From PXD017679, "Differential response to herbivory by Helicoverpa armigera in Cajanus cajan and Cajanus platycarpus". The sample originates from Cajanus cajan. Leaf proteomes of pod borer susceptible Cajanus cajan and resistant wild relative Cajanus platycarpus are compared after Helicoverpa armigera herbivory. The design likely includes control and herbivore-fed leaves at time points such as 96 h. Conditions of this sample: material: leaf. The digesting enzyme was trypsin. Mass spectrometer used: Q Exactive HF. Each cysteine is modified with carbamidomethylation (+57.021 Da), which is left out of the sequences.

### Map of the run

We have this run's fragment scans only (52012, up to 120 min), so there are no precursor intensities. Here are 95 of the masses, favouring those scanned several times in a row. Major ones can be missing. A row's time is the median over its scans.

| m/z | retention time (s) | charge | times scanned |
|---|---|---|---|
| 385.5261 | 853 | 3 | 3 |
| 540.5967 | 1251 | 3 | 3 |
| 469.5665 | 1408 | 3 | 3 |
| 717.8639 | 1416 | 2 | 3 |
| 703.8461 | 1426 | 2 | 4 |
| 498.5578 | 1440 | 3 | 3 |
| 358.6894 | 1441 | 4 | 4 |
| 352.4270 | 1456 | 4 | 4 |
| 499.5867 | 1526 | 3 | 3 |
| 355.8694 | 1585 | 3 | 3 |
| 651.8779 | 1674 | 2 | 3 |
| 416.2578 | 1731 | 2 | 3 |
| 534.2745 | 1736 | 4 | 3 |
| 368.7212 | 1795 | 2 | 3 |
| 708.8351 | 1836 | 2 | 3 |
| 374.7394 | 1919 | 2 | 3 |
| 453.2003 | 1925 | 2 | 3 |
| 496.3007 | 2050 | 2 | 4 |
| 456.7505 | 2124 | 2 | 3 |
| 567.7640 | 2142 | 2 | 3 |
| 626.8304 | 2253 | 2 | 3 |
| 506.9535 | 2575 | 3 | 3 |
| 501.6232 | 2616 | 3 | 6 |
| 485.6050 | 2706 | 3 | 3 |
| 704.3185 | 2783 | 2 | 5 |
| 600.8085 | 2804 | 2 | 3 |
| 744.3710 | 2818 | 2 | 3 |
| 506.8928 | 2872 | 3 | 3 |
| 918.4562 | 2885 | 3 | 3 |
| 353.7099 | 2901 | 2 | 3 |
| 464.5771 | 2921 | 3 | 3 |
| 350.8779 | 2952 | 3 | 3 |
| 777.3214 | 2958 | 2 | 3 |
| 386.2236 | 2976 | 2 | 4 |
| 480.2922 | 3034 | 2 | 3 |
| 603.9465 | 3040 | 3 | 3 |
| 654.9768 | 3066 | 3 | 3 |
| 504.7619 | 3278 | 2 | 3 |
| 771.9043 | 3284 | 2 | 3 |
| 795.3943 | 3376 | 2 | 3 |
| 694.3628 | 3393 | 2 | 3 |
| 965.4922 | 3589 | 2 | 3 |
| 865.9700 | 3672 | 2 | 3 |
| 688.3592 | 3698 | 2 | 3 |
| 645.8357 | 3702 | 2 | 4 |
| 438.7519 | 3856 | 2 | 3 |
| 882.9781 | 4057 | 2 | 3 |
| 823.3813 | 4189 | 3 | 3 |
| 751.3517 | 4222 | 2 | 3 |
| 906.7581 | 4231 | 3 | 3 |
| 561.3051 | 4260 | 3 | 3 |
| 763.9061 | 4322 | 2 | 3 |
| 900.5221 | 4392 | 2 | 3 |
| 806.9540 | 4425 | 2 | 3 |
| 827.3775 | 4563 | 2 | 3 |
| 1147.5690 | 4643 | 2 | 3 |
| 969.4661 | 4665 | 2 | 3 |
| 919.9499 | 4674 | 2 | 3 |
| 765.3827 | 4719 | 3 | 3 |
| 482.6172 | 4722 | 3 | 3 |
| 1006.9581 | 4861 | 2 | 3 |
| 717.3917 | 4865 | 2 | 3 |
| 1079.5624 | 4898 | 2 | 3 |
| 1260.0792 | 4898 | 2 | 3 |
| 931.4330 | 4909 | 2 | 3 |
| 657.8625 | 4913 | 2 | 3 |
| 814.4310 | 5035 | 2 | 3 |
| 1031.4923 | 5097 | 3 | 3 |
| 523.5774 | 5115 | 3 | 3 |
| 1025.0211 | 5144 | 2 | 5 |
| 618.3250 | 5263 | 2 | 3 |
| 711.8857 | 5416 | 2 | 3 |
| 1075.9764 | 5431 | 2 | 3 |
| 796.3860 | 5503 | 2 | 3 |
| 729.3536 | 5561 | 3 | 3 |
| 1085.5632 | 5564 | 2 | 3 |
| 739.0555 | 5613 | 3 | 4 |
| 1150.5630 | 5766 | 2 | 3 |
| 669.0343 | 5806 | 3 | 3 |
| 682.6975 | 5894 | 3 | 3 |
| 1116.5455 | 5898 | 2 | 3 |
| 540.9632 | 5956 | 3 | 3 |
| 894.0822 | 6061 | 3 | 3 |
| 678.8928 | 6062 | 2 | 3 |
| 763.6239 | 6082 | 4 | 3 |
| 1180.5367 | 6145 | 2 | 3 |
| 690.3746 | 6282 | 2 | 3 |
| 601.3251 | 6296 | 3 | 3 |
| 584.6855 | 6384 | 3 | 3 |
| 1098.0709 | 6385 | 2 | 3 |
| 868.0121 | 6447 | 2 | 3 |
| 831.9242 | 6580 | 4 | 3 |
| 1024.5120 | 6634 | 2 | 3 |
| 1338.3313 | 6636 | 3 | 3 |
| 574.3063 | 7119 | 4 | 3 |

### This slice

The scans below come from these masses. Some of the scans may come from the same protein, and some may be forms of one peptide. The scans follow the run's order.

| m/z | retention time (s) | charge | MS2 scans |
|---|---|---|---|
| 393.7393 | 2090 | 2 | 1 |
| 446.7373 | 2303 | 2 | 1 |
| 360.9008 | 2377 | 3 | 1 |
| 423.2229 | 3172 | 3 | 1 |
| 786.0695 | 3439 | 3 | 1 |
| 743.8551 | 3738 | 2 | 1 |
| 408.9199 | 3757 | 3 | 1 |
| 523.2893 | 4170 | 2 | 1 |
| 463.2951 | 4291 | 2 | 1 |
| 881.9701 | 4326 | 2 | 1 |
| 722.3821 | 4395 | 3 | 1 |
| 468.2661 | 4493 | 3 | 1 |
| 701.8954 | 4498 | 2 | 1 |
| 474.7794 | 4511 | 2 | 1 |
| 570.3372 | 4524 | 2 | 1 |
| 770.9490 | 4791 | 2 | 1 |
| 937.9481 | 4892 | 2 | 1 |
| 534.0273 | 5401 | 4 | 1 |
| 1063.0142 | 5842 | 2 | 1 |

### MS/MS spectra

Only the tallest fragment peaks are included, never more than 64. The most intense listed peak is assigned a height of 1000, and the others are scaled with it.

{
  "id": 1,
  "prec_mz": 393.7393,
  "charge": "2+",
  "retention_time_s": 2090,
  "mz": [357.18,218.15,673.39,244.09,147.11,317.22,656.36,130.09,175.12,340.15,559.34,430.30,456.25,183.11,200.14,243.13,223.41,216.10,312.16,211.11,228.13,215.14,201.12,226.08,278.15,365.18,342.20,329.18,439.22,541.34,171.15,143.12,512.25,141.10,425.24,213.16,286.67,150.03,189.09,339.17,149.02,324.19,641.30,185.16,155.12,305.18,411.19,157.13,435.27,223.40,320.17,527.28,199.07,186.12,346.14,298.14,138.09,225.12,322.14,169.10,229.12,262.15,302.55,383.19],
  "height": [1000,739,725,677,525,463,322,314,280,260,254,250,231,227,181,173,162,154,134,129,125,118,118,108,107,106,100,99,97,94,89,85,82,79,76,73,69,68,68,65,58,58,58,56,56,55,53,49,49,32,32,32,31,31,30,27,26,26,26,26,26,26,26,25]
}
Putative peptide: LNEIVAK
ID confidence: tentative, 45%
Also possible: INELVAK (tentative, 45%)
Leucine and isoleucine cannot be told apart here.
Annotated peaks, assuming the first:
357.18 b3
218.15 y2
673.39 y6
244.09 int. NE
147.11 y1
317.22 y3
656.36 y6-NH3
130.09 y1-NH3
340.15 b3-NH3
559.34 y5
430.30 y4
456.25 int. NEIV
200.14 a2
243.13 int. EI
216.10 int. NE-CO
211.11 b2-NH3
228.13 b2
215.14 int. EI-CO
201.12 y2-NH3
226.08 int. NE-H2O
342.20 int. EIV
329.18 a3
541.34 y5-H2O
213.16 int. IV
339.17 b3-H2O
324.19 int. EIV-H2O
185.16 int. IV-CO
225.12 int. EI-H2O

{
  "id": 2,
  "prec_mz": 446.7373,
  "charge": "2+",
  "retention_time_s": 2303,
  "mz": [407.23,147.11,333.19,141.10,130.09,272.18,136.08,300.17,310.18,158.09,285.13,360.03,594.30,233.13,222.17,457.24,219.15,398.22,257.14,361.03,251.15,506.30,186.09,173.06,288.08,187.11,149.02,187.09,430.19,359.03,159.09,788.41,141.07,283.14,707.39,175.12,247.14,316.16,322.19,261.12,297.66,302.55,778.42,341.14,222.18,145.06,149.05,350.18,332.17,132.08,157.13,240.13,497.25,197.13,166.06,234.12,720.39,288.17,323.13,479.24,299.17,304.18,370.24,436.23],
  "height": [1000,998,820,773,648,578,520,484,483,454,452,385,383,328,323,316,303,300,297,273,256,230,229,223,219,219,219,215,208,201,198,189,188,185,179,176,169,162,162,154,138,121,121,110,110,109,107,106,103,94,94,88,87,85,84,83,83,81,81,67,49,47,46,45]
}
Putative peptide: NAIHFYK
ID confidence: firm, 99%
Annotated peaks:
147.11 y1
130.09 y1-NH3
136.08 imm Y
310.18 y2
158.09 a2
594.30 y4
457.24 y3
398.22 int. IHF
186.09 b2
707.39 y5
322.19 int. AIH
297.66 y4++
778.42 y6
299.17 b3
436.23 b4

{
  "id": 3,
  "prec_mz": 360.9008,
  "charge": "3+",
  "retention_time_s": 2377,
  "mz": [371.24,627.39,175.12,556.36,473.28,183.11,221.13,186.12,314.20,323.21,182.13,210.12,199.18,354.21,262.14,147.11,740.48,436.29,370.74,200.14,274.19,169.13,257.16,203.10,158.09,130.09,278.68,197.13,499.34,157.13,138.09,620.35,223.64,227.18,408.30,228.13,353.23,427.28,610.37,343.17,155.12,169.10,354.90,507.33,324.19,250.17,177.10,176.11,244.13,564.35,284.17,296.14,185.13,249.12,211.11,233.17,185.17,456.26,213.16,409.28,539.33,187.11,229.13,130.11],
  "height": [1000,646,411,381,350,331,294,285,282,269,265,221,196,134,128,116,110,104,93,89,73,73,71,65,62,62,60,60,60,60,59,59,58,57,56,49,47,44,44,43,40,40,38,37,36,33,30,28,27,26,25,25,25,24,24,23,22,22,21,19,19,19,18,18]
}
Putative peptide: QVLIAGKPVR
ID confidence: firm, 99%
Annotated peaks:
371.24 y3
627.39 y6
175.12 y1
556.36 y5
186.12 y3++
314.20 y6++
323.21 b3-H2O
210.12 b2-H2O
199.18 int. LI-CO
354.21 y3-NH3
740.48 y7
436.29 b4-H2O
370.74 y7++
200.14 a2
274.19 y2
169.13 int. PV-CO
257.16 y2-NH3
158.09 y1-NH3
278.68 y5++
197.13 int. PV
499.34 y4
157.13 int. IA-CO
227.18 int. LI
228.13 b2
353.23 y3-H2O
427.28 y8++
610.37 y6-NH3
354.90 prec-H2O+++
507.33 b5-H2O
324.19 b3-NH3
250.17 y4++
564.35 b6-H2O
185.13 int. IA
211.11 b2-NH3
185.17 int. VL-CO
213.16 int. VL
539.33 y5-NH3

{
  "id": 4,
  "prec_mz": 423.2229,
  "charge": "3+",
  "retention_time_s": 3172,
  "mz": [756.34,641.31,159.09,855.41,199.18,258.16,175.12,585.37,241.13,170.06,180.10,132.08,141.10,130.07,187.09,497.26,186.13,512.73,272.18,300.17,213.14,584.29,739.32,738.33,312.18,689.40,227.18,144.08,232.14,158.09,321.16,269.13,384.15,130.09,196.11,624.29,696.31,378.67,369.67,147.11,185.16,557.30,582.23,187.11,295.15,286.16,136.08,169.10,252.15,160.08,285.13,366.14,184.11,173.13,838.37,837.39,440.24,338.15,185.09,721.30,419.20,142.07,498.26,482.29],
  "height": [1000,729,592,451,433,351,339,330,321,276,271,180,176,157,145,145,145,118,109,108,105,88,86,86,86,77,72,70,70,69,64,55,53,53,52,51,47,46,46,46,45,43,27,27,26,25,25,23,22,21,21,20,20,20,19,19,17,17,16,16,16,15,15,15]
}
Putative peptide: ILWVDGSGQHR
ID confidence: firm, 99%
Annotated peaks:
756.34 y7
641.31 y6
159.09 imm W
855.41 y8
199.18 a2
258.16 int. WV-CO
175.12 y1
497.26 y4
512.73 y9-NH3++
272.18 int. LW-CO
300.17 int. LW
584.29 y5
739.32 y7-NH3
738.33 y7-H2O
312.18 y2
227.18 b2
158.09 y1-NH3
321.16 y6++
624.29 y6-NH3
378.67 y7++
369.67 y7-H2O++
295.15 y2-NH3
286.16 int. WV
838.37 y8-NH3
837.39 y8-H2O
440.24 y3
419.20 y8-H2O++

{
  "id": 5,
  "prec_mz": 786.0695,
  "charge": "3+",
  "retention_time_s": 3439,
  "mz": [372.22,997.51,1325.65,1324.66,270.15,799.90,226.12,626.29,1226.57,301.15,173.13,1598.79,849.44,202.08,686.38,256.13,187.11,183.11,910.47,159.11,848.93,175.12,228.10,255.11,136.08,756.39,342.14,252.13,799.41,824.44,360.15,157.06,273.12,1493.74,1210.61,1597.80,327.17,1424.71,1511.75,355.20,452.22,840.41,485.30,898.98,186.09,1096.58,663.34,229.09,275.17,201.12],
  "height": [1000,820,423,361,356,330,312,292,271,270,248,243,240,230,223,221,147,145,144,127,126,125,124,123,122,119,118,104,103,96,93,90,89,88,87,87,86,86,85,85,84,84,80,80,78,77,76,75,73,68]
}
Putative peptide: ISSANSVVSSVNNVSSHSNLPQK via the M+1 peak
ID confidence: good, 90%
Also possible: ISSANSVVSSVN(+0.98)NVSSHSNLPQK (speculative, 5%)
The 1 Da shift has two readings: isotope or deamidation.
Annotated peaks, assuming the first:
372.22 y3
997.51 y9
1325.65 y12 isotope
1324.66 y12
270.15 b3-H2O
799.90 y15++ isotope
226.12 int. PQ
301.15 int. NSV
173.13 a2
849.44 y16++ isotope
202.08 int. NS
686.38 y6
187.11 int. SV
183.11 b2-H2O
910.47 y8
159.11 int. SV-CO
848.93 y16++
255.11 int. SAN-H2O
799.41 y15++
360.15 int. SSAN
273.12 int. SAN
1493.74 y14-NH3
1210.61 y11
1597.80 y15
355.20 y3-NH3
485.30 y4
186.09 int. AN
1096.58 y10
229.09 int. NN
275.17 y2
201.12 b2

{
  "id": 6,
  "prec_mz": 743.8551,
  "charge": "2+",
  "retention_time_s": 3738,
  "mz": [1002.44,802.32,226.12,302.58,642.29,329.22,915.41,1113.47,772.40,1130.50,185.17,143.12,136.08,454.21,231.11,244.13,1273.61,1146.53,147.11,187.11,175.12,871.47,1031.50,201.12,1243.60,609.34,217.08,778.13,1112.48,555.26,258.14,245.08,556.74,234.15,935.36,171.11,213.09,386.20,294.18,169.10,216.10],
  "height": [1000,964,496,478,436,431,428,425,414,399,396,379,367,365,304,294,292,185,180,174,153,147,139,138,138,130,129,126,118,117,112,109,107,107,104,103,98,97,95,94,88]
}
Putative peptide: VSGIQSICSTCFK
ID confidence: firm, 99%
Annotated peaks:
1002.44 y8
802.32 y6
226.12 b3-H2O
642.29 y5
915.41 y7
1113.47 y9-NH3
1130.50 y9
143.12 int. GI-CO
454.21 y3
244.13 b3
147.11 y1
187.11 b2
201.12 int. SI
1243.60 y10
1112.48 y9-H2O
555.26 y4
258.14 int. SGI
556.74 y9-H2O++
171.11 int. GI
386.20 int. SGIQ
294.18 y2
169.10 b2-H2O
216.10 int. QS
Likely also present: DEPDCVYTAYVR (2+, m/z 744.33): y1 175.12, b2 245.08, y5 609.34, y6 772.40, y7 871.47, y8 1031.50, y9 1146.53

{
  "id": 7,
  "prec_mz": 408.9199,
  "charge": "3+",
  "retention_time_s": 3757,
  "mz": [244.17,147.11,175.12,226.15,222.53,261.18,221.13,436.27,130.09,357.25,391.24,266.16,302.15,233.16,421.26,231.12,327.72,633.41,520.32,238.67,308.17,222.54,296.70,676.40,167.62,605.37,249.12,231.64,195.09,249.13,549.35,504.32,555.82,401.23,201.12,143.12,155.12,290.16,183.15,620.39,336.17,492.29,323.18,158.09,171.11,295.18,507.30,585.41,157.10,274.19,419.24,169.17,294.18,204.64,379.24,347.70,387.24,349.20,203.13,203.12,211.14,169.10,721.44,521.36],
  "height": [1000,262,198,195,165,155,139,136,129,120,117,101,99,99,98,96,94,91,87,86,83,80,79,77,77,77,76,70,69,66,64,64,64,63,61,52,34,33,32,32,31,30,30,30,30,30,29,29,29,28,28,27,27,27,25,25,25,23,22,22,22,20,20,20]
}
Putative peptide: KHGLLATFIPK
ID confidence: firm, 99%
Annotated peaks:
244.17 y2
147.11 y1
226.15 y2-H2O
221.13 int. TF-CO
436.27 b4
130.09 y1-NH3
357.25 y3
266.16 b2
421.26 int. HGLL
308.17 int. HGL
676.40 y6
605.37 y5
249.12 int. TF
195.09 int. HG
249.13 b2-NH3
549.35 b5
504.32 y4
143.12 int. GL-CO
183.15 int. IP-CO
620.39 b6
323.18 b3
171.11 int. GL
295.18 a3
419.24 b4-NH3
294.18 y5-H2O++
211.14 int. IP
721.44 b7
521.36 a5

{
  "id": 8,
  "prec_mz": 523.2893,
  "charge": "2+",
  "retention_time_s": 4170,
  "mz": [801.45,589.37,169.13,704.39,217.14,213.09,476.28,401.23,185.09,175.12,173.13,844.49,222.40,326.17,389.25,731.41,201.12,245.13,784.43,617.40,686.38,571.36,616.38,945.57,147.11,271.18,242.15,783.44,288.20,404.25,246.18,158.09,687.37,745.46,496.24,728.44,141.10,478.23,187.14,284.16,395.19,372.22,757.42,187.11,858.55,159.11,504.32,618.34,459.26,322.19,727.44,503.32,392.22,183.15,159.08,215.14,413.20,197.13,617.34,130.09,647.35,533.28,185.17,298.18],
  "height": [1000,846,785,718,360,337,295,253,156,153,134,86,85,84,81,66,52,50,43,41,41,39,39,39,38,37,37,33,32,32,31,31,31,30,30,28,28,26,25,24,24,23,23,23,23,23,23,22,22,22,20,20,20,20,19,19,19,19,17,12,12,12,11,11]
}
Putative peptide: LMPDLSTIR
ID confidence: firm, 99%
Annotated peaks:
801.45 y7
589.37 y5
704.39 y6
217.14 a2
213.09 int. PD
476.28 y4
401.23 y7++
185.09 int. PD-CO
175.12 y1
173.13 int. LS-CO
326.17 int. PDL
389.25 y3
201.12 int. LS
245.13 b2
784.43 y7-NH3
686.38 y6-H2O
571.36 y5-H2O
271.18 y2-NH3
783.44 y7-H2O
288.20 y2
158.09 y1-NH3
687.37 y6-NH3
187.14 int. TI-CO
372.22 y3-NH3
459.26 y4-NH3
392.22 y7-H2O++
215.14 int. TI
413.20 int. PDLS
197.13 int. TI-H2O

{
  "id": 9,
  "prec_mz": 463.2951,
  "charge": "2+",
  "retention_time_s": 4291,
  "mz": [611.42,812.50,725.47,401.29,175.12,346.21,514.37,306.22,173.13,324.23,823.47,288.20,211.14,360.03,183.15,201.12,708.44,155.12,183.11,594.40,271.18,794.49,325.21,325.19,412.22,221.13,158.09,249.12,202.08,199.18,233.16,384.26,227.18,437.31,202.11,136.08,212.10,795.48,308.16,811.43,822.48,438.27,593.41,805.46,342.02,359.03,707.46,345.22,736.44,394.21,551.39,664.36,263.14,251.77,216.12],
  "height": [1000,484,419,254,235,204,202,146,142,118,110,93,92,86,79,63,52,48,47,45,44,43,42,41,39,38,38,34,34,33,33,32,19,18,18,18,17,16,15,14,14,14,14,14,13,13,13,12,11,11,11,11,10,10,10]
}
Putative peptide: LSNPLLLR
ID confidence: firm, 99%
Annotated peaks:
611.42 y5
812.50 y7
725.47 y6
401.29 y3
175.12 y1
514.37 y4
306.22 y5++
173.13 a2
324.23 int. PLL
288.20 y2
211.14 int. PL
183.15 int. PL-CO
201.12 b2
708.44 y6-NH3
183.11 b2-H2O
594.40 y5-NH3
271.18 y2-NH3
794.49 y7-H2O
325.19 int. NPL
412.22 b4
158.09 y1-NH3
202.08 int. SN
199.18 int. LL-CO
384.26 y3-NH3
227.18 int. LL
437.31 int. PLLL
212.10 int. NP
795.48 y7-NH3
438.27 int. NPLL
394.21 b4-H2O

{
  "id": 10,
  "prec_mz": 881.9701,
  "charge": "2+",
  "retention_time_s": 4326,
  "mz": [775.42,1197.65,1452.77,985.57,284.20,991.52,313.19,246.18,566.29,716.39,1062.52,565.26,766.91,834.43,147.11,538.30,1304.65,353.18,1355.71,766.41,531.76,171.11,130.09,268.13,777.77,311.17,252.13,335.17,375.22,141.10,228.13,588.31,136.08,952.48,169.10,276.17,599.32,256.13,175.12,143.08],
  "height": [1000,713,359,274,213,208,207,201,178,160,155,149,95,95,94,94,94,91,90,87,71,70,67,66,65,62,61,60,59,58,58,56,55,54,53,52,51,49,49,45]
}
Putative peptide: AAAPPGTPDGLVNNLEVK
ID confidence: firm, 99%
Annotated peaks:
775.42 y15++
1197.65 y11
1452.77 y14
985.57 y9
246.18 y2
566.29 b7
716.39 y6
565.26 int. PPGTPD
766.91 y15-NH3++
147.11 y1
538.30 a7
353.18 int. PPGT
1355.71 y13
766.41 y15-H2O++
171.11 int. GL
130.09 y1-NH3
311.17 b4
252.13 int. PPG
375.22 y3
141.10 int. AP-CO
228.13 int. NL
169.10 int. AP
599.32 y11++
256.13 int. PGT
143.08 b2

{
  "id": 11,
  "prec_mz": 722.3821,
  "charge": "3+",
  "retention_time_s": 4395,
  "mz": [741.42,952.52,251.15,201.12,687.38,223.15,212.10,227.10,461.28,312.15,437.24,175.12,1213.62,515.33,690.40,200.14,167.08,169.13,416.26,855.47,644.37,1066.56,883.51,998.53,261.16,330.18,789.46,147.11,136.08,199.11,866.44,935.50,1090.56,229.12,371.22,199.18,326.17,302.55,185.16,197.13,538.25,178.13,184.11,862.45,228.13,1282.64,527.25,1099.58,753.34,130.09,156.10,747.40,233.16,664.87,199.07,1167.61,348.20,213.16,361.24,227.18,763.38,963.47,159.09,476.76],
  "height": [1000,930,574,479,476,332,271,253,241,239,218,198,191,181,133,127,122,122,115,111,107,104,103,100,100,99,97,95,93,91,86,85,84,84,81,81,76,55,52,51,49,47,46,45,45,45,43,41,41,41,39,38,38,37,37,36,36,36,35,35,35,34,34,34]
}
Putative peptide: HLPLPEPVDTNPNPEVLQR
ID confidence: firm, 99%
Annotated peaks:
741.42 y6
952.52 y8
251.15 b2
201.12 int. EV-CO
687.38 b6
223.15 a2
212.10 int. NP
227.10 int. PE
461.28 b4
312.15 int. PVD
437.24 int. PLPE
175.12 y1
1213.62 b11
515.33 y4
169.13 int. PV-CO
416.26 y3
855.47 y7
644.37 y5
1066.56 y9
883.51 b8
998.53 b9
199.11 int. PE-CO
866.44 b16-H2O++
935.50 y8-NH3
229.12 int. EV
371.22 y6++
326.17 int. EPV
185.16 int. VL-CO
197.13 int. PV
538.25 int. PEPVD
184.11 int. NP-CO
1282.64 y11
527.25 int. PVDTN
1099.58 b10
1167.61 y10
213.16 int. VL
476.76 y8++

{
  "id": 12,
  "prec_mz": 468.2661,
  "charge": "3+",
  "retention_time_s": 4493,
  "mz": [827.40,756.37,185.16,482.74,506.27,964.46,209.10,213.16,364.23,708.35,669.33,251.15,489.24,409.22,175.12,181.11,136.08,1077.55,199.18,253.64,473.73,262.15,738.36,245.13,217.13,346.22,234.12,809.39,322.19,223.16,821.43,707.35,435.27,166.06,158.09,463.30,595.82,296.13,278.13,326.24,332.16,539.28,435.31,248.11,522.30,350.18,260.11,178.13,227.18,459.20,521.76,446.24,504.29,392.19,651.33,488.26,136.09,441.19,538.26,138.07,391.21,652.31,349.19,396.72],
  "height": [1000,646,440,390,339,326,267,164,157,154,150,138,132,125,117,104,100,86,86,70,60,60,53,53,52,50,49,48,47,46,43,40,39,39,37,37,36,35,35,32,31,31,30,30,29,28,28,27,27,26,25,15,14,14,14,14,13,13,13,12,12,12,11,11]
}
Putative peptide: IVLLHASYPFSR
ID confidence: fair, 65%
Also possible: LVLLHASYPFSR (speculative, 30%)
Leucine and isoleucine cannot be told apart here.
Annotated peaks, assuming the first:
827.40 y7
756.37 y6
185.16 a2
482.74 y8++
506.27 y4
964.46 y8
209.10 int. HA
213.16 b2
364.23 int. LLH
669.33 y5
251.15 int. LH
489.24 y4-NH3
409.22 y3
175.12 y1
181.11 int. HA-CO
136.08 imm Y
1077.55 y9
199.18 int. LL-CO
253.64 y4++
473.73 y8-H2O++
262.15 y2
738.36 y6-H2O
245.13 y2-NH3
809.39 y7-H2O
322.19 int. LHA
223.16 int. LH-CO
435.27 int. LLHA
158.09 y1-NH3
463.30 int. VLLH
595.82 y10++
296.13 int. HAS
278.13 int. HAS-H2O
326.24 b3
332.16 int. PFS
539.28 y9++
227.18 int. LL
459.20 int. HASY
392.19 y3-NH3
651.33 y5-H2O
488.26 y4-H2O
391.21 y3-H2O
652.31 y5-NH3

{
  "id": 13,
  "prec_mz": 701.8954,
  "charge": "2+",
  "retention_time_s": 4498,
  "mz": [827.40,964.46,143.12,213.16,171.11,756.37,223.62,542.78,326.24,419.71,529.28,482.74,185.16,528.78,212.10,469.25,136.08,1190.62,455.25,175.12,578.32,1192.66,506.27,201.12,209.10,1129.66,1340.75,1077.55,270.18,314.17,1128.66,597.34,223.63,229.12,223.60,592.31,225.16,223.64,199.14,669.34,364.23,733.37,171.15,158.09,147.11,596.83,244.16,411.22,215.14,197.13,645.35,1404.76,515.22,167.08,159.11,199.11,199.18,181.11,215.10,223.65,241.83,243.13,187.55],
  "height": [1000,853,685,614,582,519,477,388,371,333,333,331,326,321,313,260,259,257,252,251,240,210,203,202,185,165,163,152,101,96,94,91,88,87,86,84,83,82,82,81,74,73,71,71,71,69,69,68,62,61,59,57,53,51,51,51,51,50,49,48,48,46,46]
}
Putative peptide: IVLLHASYPFSR
ID confidence: fair, 65%
Also possible: LVLLHASYPFSR (speculative, 30%)
Leucine and isoleucine cannot be told apart here.
Annotated peaks, assuming the first:
827.40 y7
964.46 y8
213.16 b2
756.37 y6
326.24 b3
482.74 y8++
185.16 a2
136.08 imm Y
1190.62 y10
175.12 y1
506.27 y4
209.10 int. HA
1077.55 y9
669.34 y5
364.23 int. LLH
158.09 y1-NH3
645.35 y11++
181.11 int. HA-CO

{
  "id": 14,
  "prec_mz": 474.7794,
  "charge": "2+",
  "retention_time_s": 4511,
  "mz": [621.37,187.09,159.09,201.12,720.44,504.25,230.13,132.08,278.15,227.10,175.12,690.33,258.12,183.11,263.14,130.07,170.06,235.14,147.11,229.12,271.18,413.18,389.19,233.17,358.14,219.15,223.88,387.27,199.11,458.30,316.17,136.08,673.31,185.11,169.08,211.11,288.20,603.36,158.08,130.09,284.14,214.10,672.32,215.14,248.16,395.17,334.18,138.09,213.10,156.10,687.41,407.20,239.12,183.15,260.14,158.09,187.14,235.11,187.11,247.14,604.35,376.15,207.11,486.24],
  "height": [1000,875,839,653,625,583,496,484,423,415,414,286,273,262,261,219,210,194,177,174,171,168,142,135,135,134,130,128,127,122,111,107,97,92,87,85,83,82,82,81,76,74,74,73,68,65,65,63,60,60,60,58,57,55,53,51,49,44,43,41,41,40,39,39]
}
Putative peptide: EVVFSVLR
ID confidence: firm, 99%
Annotated peaks:
621.37 y5
201.12 a2
720.44 y6
175.12 y1
229.12 b2
271.18 y2-NH3
387.27 y3
316.17 int. VFS-H2O
211.11 b2-H2O
288.20 y2
603.36 y5-H2O
334.18 int. VFS
158.09 y1-NH3
604.35 y5-NH3

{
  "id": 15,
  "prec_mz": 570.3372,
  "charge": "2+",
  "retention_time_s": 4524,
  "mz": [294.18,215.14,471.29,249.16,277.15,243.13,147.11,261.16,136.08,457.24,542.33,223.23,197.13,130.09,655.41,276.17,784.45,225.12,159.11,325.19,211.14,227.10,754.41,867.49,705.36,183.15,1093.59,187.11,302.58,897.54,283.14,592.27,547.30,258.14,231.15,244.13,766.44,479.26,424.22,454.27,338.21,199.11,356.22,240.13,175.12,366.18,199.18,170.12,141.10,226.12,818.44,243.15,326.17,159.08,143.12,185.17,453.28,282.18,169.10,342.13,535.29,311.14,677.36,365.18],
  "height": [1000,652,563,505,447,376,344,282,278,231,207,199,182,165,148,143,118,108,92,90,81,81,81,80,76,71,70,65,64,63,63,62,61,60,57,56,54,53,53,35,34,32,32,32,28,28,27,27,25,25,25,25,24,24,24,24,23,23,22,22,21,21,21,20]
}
Putative peptide: ELLELAPINK
ID confidence: firm, 99%
Annotated peaks:
215.14 a2
471.29 y4
243.13 b2
147.11 y1
261.16 y2
542.33 y5
130.09 y1-NH3
655.41 y6
784.45 y7
225.12 b2-H2O
325.19 int. PIN
211.14 int. PI
183.15 int. PI-CO
897.54 y8
244.13 y2-NH3
454.27 y4-NH3
338.21 b3-H2O
356.22 b3
141.10 int. AP-CO
243.15 y2-H2O
453.28 y4-H2O
282.18 int. LAP
169.10 int. AP

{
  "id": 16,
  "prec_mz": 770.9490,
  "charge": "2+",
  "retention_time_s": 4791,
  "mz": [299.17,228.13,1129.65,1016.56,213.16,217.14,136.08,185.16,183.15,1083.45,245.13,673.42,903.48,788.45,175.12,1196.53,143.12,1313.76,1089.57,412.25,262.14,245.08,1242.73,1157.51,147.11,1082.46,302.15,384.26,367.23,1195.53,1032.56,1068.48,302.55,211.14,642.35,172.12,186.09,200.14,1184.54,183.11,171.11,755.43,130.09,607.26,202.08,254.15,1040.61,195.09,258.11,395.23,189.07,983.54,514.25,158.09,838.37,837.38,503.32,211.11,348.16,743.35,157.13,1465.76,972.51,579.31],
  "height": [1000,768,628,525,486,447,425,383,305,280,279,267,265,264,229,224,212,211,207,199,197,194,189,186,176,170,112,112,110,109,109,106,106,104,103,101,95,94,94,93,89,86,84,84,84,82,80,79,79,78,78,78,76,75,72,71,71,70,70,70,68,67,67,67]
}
Putative peptide: INAILIDDGLKLDK
ID confidence: firm, 99%
Annotated peaks:
299.17 b3
228.13 b2
1129.65 y10
1016.56 y9
673.42 y6
903.48 y8
788.45 y7
143.12 int. GL-CO
1313.76 y12
412.25 b4
262.14 y2
1242.73 y11
147.11 y1
384.26 a4
186.09 int. NA
200.14 a2
171.11 int. GL
130.09 y1-NH3
395.23 b4-NH3
158.09 int. NA-CO
503.32 y4
211.11 b2-NH3

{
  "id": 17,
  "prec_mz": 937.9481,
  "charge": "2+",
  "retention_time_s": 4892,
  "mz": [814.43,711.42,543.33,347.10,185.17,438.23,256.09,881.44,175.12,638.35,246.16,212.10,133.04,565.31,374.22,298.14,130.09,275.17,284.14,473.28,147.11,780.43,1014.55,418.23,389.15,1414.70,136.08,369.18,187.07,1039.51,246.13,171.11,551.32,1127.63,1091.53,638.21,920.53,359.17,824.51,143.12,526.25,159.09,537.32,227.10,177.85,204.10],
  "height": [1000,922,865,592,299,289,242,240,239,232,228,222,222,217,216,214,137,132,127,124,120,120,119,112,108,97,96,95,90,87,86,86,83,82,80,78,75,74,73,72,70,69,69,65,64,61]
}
Putative peptide: DACIDGDLSIPEAVEAAK via the M+1 peak
ID confidence: good, 90%
Annotated peaks:
814.43 y8
347.10 b3
133.04 imm C(cam)
298.14 int. PEA
130.09 y1-NH3
147.11 y1
1014.55 y10
418.23 y4
389.15 int. CID
1414.70 y14
187.07 b2
1127.63 y11
526.25 int. PEAVE

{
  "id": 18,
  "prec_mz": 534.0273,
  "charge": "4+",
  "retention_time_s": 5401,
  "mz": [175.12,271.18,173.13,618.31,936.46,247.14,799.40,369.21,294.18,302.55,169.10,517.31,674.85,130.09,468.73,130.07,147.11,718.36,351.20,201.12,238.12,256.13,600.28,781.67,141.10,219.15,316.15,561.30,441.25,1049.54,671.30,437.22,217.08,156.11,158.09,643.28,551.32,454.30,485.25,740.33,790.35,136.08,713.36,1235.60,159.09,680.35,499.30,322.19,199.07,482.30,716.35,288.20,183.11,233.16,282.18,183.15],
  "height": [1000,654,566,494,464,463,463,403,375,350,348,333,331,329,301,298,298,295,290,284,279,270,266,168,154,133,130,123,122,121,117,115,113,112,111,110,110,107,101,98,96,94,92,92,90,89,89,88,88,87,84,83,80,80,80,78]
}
Putative peptide: LPASLSESLDALHKDDFFK
ID confidence: firm, 99%
Annotated peaks:
618.31 y10++
936.46 y7
799.40 y6
369.21 b4
294.18 y2
674.85 y11++
130.09 y1-NH3
468.73 y7++
147.11 y1
718.36 y12++
351.20 b4-H2O
238.12 int. PAS-H2O
256.13 int. PAS
316.15 int. SLD
441.25 y3
1049.54 y8
671.30 y5
437.22 int. DALH
551.32 b6-H2O
454.30 a5
1235.60 y10
322.19 int. ALH
482.30 b5
282.18 b3
183.15 a2

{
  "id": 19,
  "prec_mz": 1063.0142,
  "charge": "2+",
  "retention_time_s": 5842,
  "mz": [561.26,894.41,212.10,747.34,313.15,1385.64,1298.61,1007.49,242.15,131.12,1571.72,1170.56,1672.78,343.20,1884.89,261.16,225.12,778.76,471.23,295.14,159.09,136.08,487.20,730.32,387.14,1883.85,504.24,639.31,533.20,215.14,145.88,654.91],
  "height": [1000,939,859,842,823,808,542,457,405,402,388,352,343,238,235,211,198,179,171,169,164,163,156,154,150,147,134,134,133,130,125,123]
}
Putative peptide: LQPNTWSGAYLFWGNENK
ID confidence: firm, 99%
Annotated peaks:
561.26 y5
894.41 y7
212.10 int. PN
747.34 y6
313.15 int. PNT
1385.64 y12
1298.61 y11
1007.49 y8
242.15 b2
1571.72 y13
1170.56 y9
1672.78 y14
261.16 y2
225.12 b2-NH3
295.14 int. PNT-H2O
159.09 imm W
136.08 imm Y
730.32 y6-NH3
1883.85 y16
504.24 y4

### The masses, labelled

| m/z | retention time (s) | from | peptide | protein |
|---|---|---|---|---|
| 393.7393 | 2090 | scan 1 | LNEIVAK (I or L uncertain) | Protein fluG (A0A151U377) |
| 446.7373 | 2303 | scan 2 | NAIHFYK | a variant or close relative of Protein fluG (A0A151U377) |
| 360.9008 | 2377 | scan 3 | QVLIAGKPVR | Protein fluG (A0A151U377) |
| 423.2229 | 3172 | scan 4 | ILWVDGSGQHR | Protein fluG (A0A151U377) |
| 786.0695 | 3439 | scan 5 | ISSANSVVSSVNNVSSHSNLPQK via the M+1 peak | a variant or close relative of Protein fluG (A0A151U377) |
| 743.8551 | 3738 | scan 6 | VSGIQSICSTCFK | Protein fluG (A0A151U377) |
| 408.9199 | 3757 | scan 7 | KHGLLATFIPK | Protein fluG (A0A151U377) |
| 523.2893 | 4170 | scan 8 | LMPDLSTIR | Protein fluG (A0A151U377) |
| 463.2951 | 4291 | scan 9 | LSNPLLLR | Protein fluG (A0A151U377) |
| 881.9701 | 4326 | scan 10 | AAAPPGTPDGLVNNLEVK | a variant or close relative of Protein fluG (A0A151U377) |
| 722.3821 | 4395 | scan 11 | HLPLPEPVDTNPNPEVLQR | Protein fluG (A0A151U377) |
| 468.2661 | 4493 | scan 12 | IVLLHASYPFSR (I or L uncertain) | Protein fluG (A0A151U377) |
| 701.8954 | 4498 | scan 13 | IVLLHASYPFSR (I or L uncertain) | Protein fluG (A0A151U377) |
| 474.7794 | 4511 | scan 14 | EVVFSVLR | a variant or close relative of Protein fluG (A0A151U377) |
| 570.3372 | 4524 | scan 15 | ELLELAPINK | Protein fluG (A0A151U377) |
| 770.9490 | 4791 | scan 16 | INAILIDDGLKLDK | Protein fluG (A0A151U377) (or a close relative) |
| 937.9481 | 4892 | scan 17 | DACIDGDLSIPEAVEAAK via the M+1 peak | Protein fluG (A0A151U377) |
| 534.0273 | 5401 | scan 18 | LPASLSESLDALHKDDFFK | Protein fluG (A0A151U377) |
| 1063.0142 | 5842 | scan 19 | LQPNTWSGAYLFWGNENK | Protein fluG (A0A151U377) |

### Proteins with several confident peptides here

- Scans 1, 2, 3, 4, 5, 6, 7, 8, 9, 10, 11, 12, 13, 14, 15, 16, 17, 18 and 19: 18 peptides of Protein fluG (KK1_006403, A0A151U377) or of its close relatives.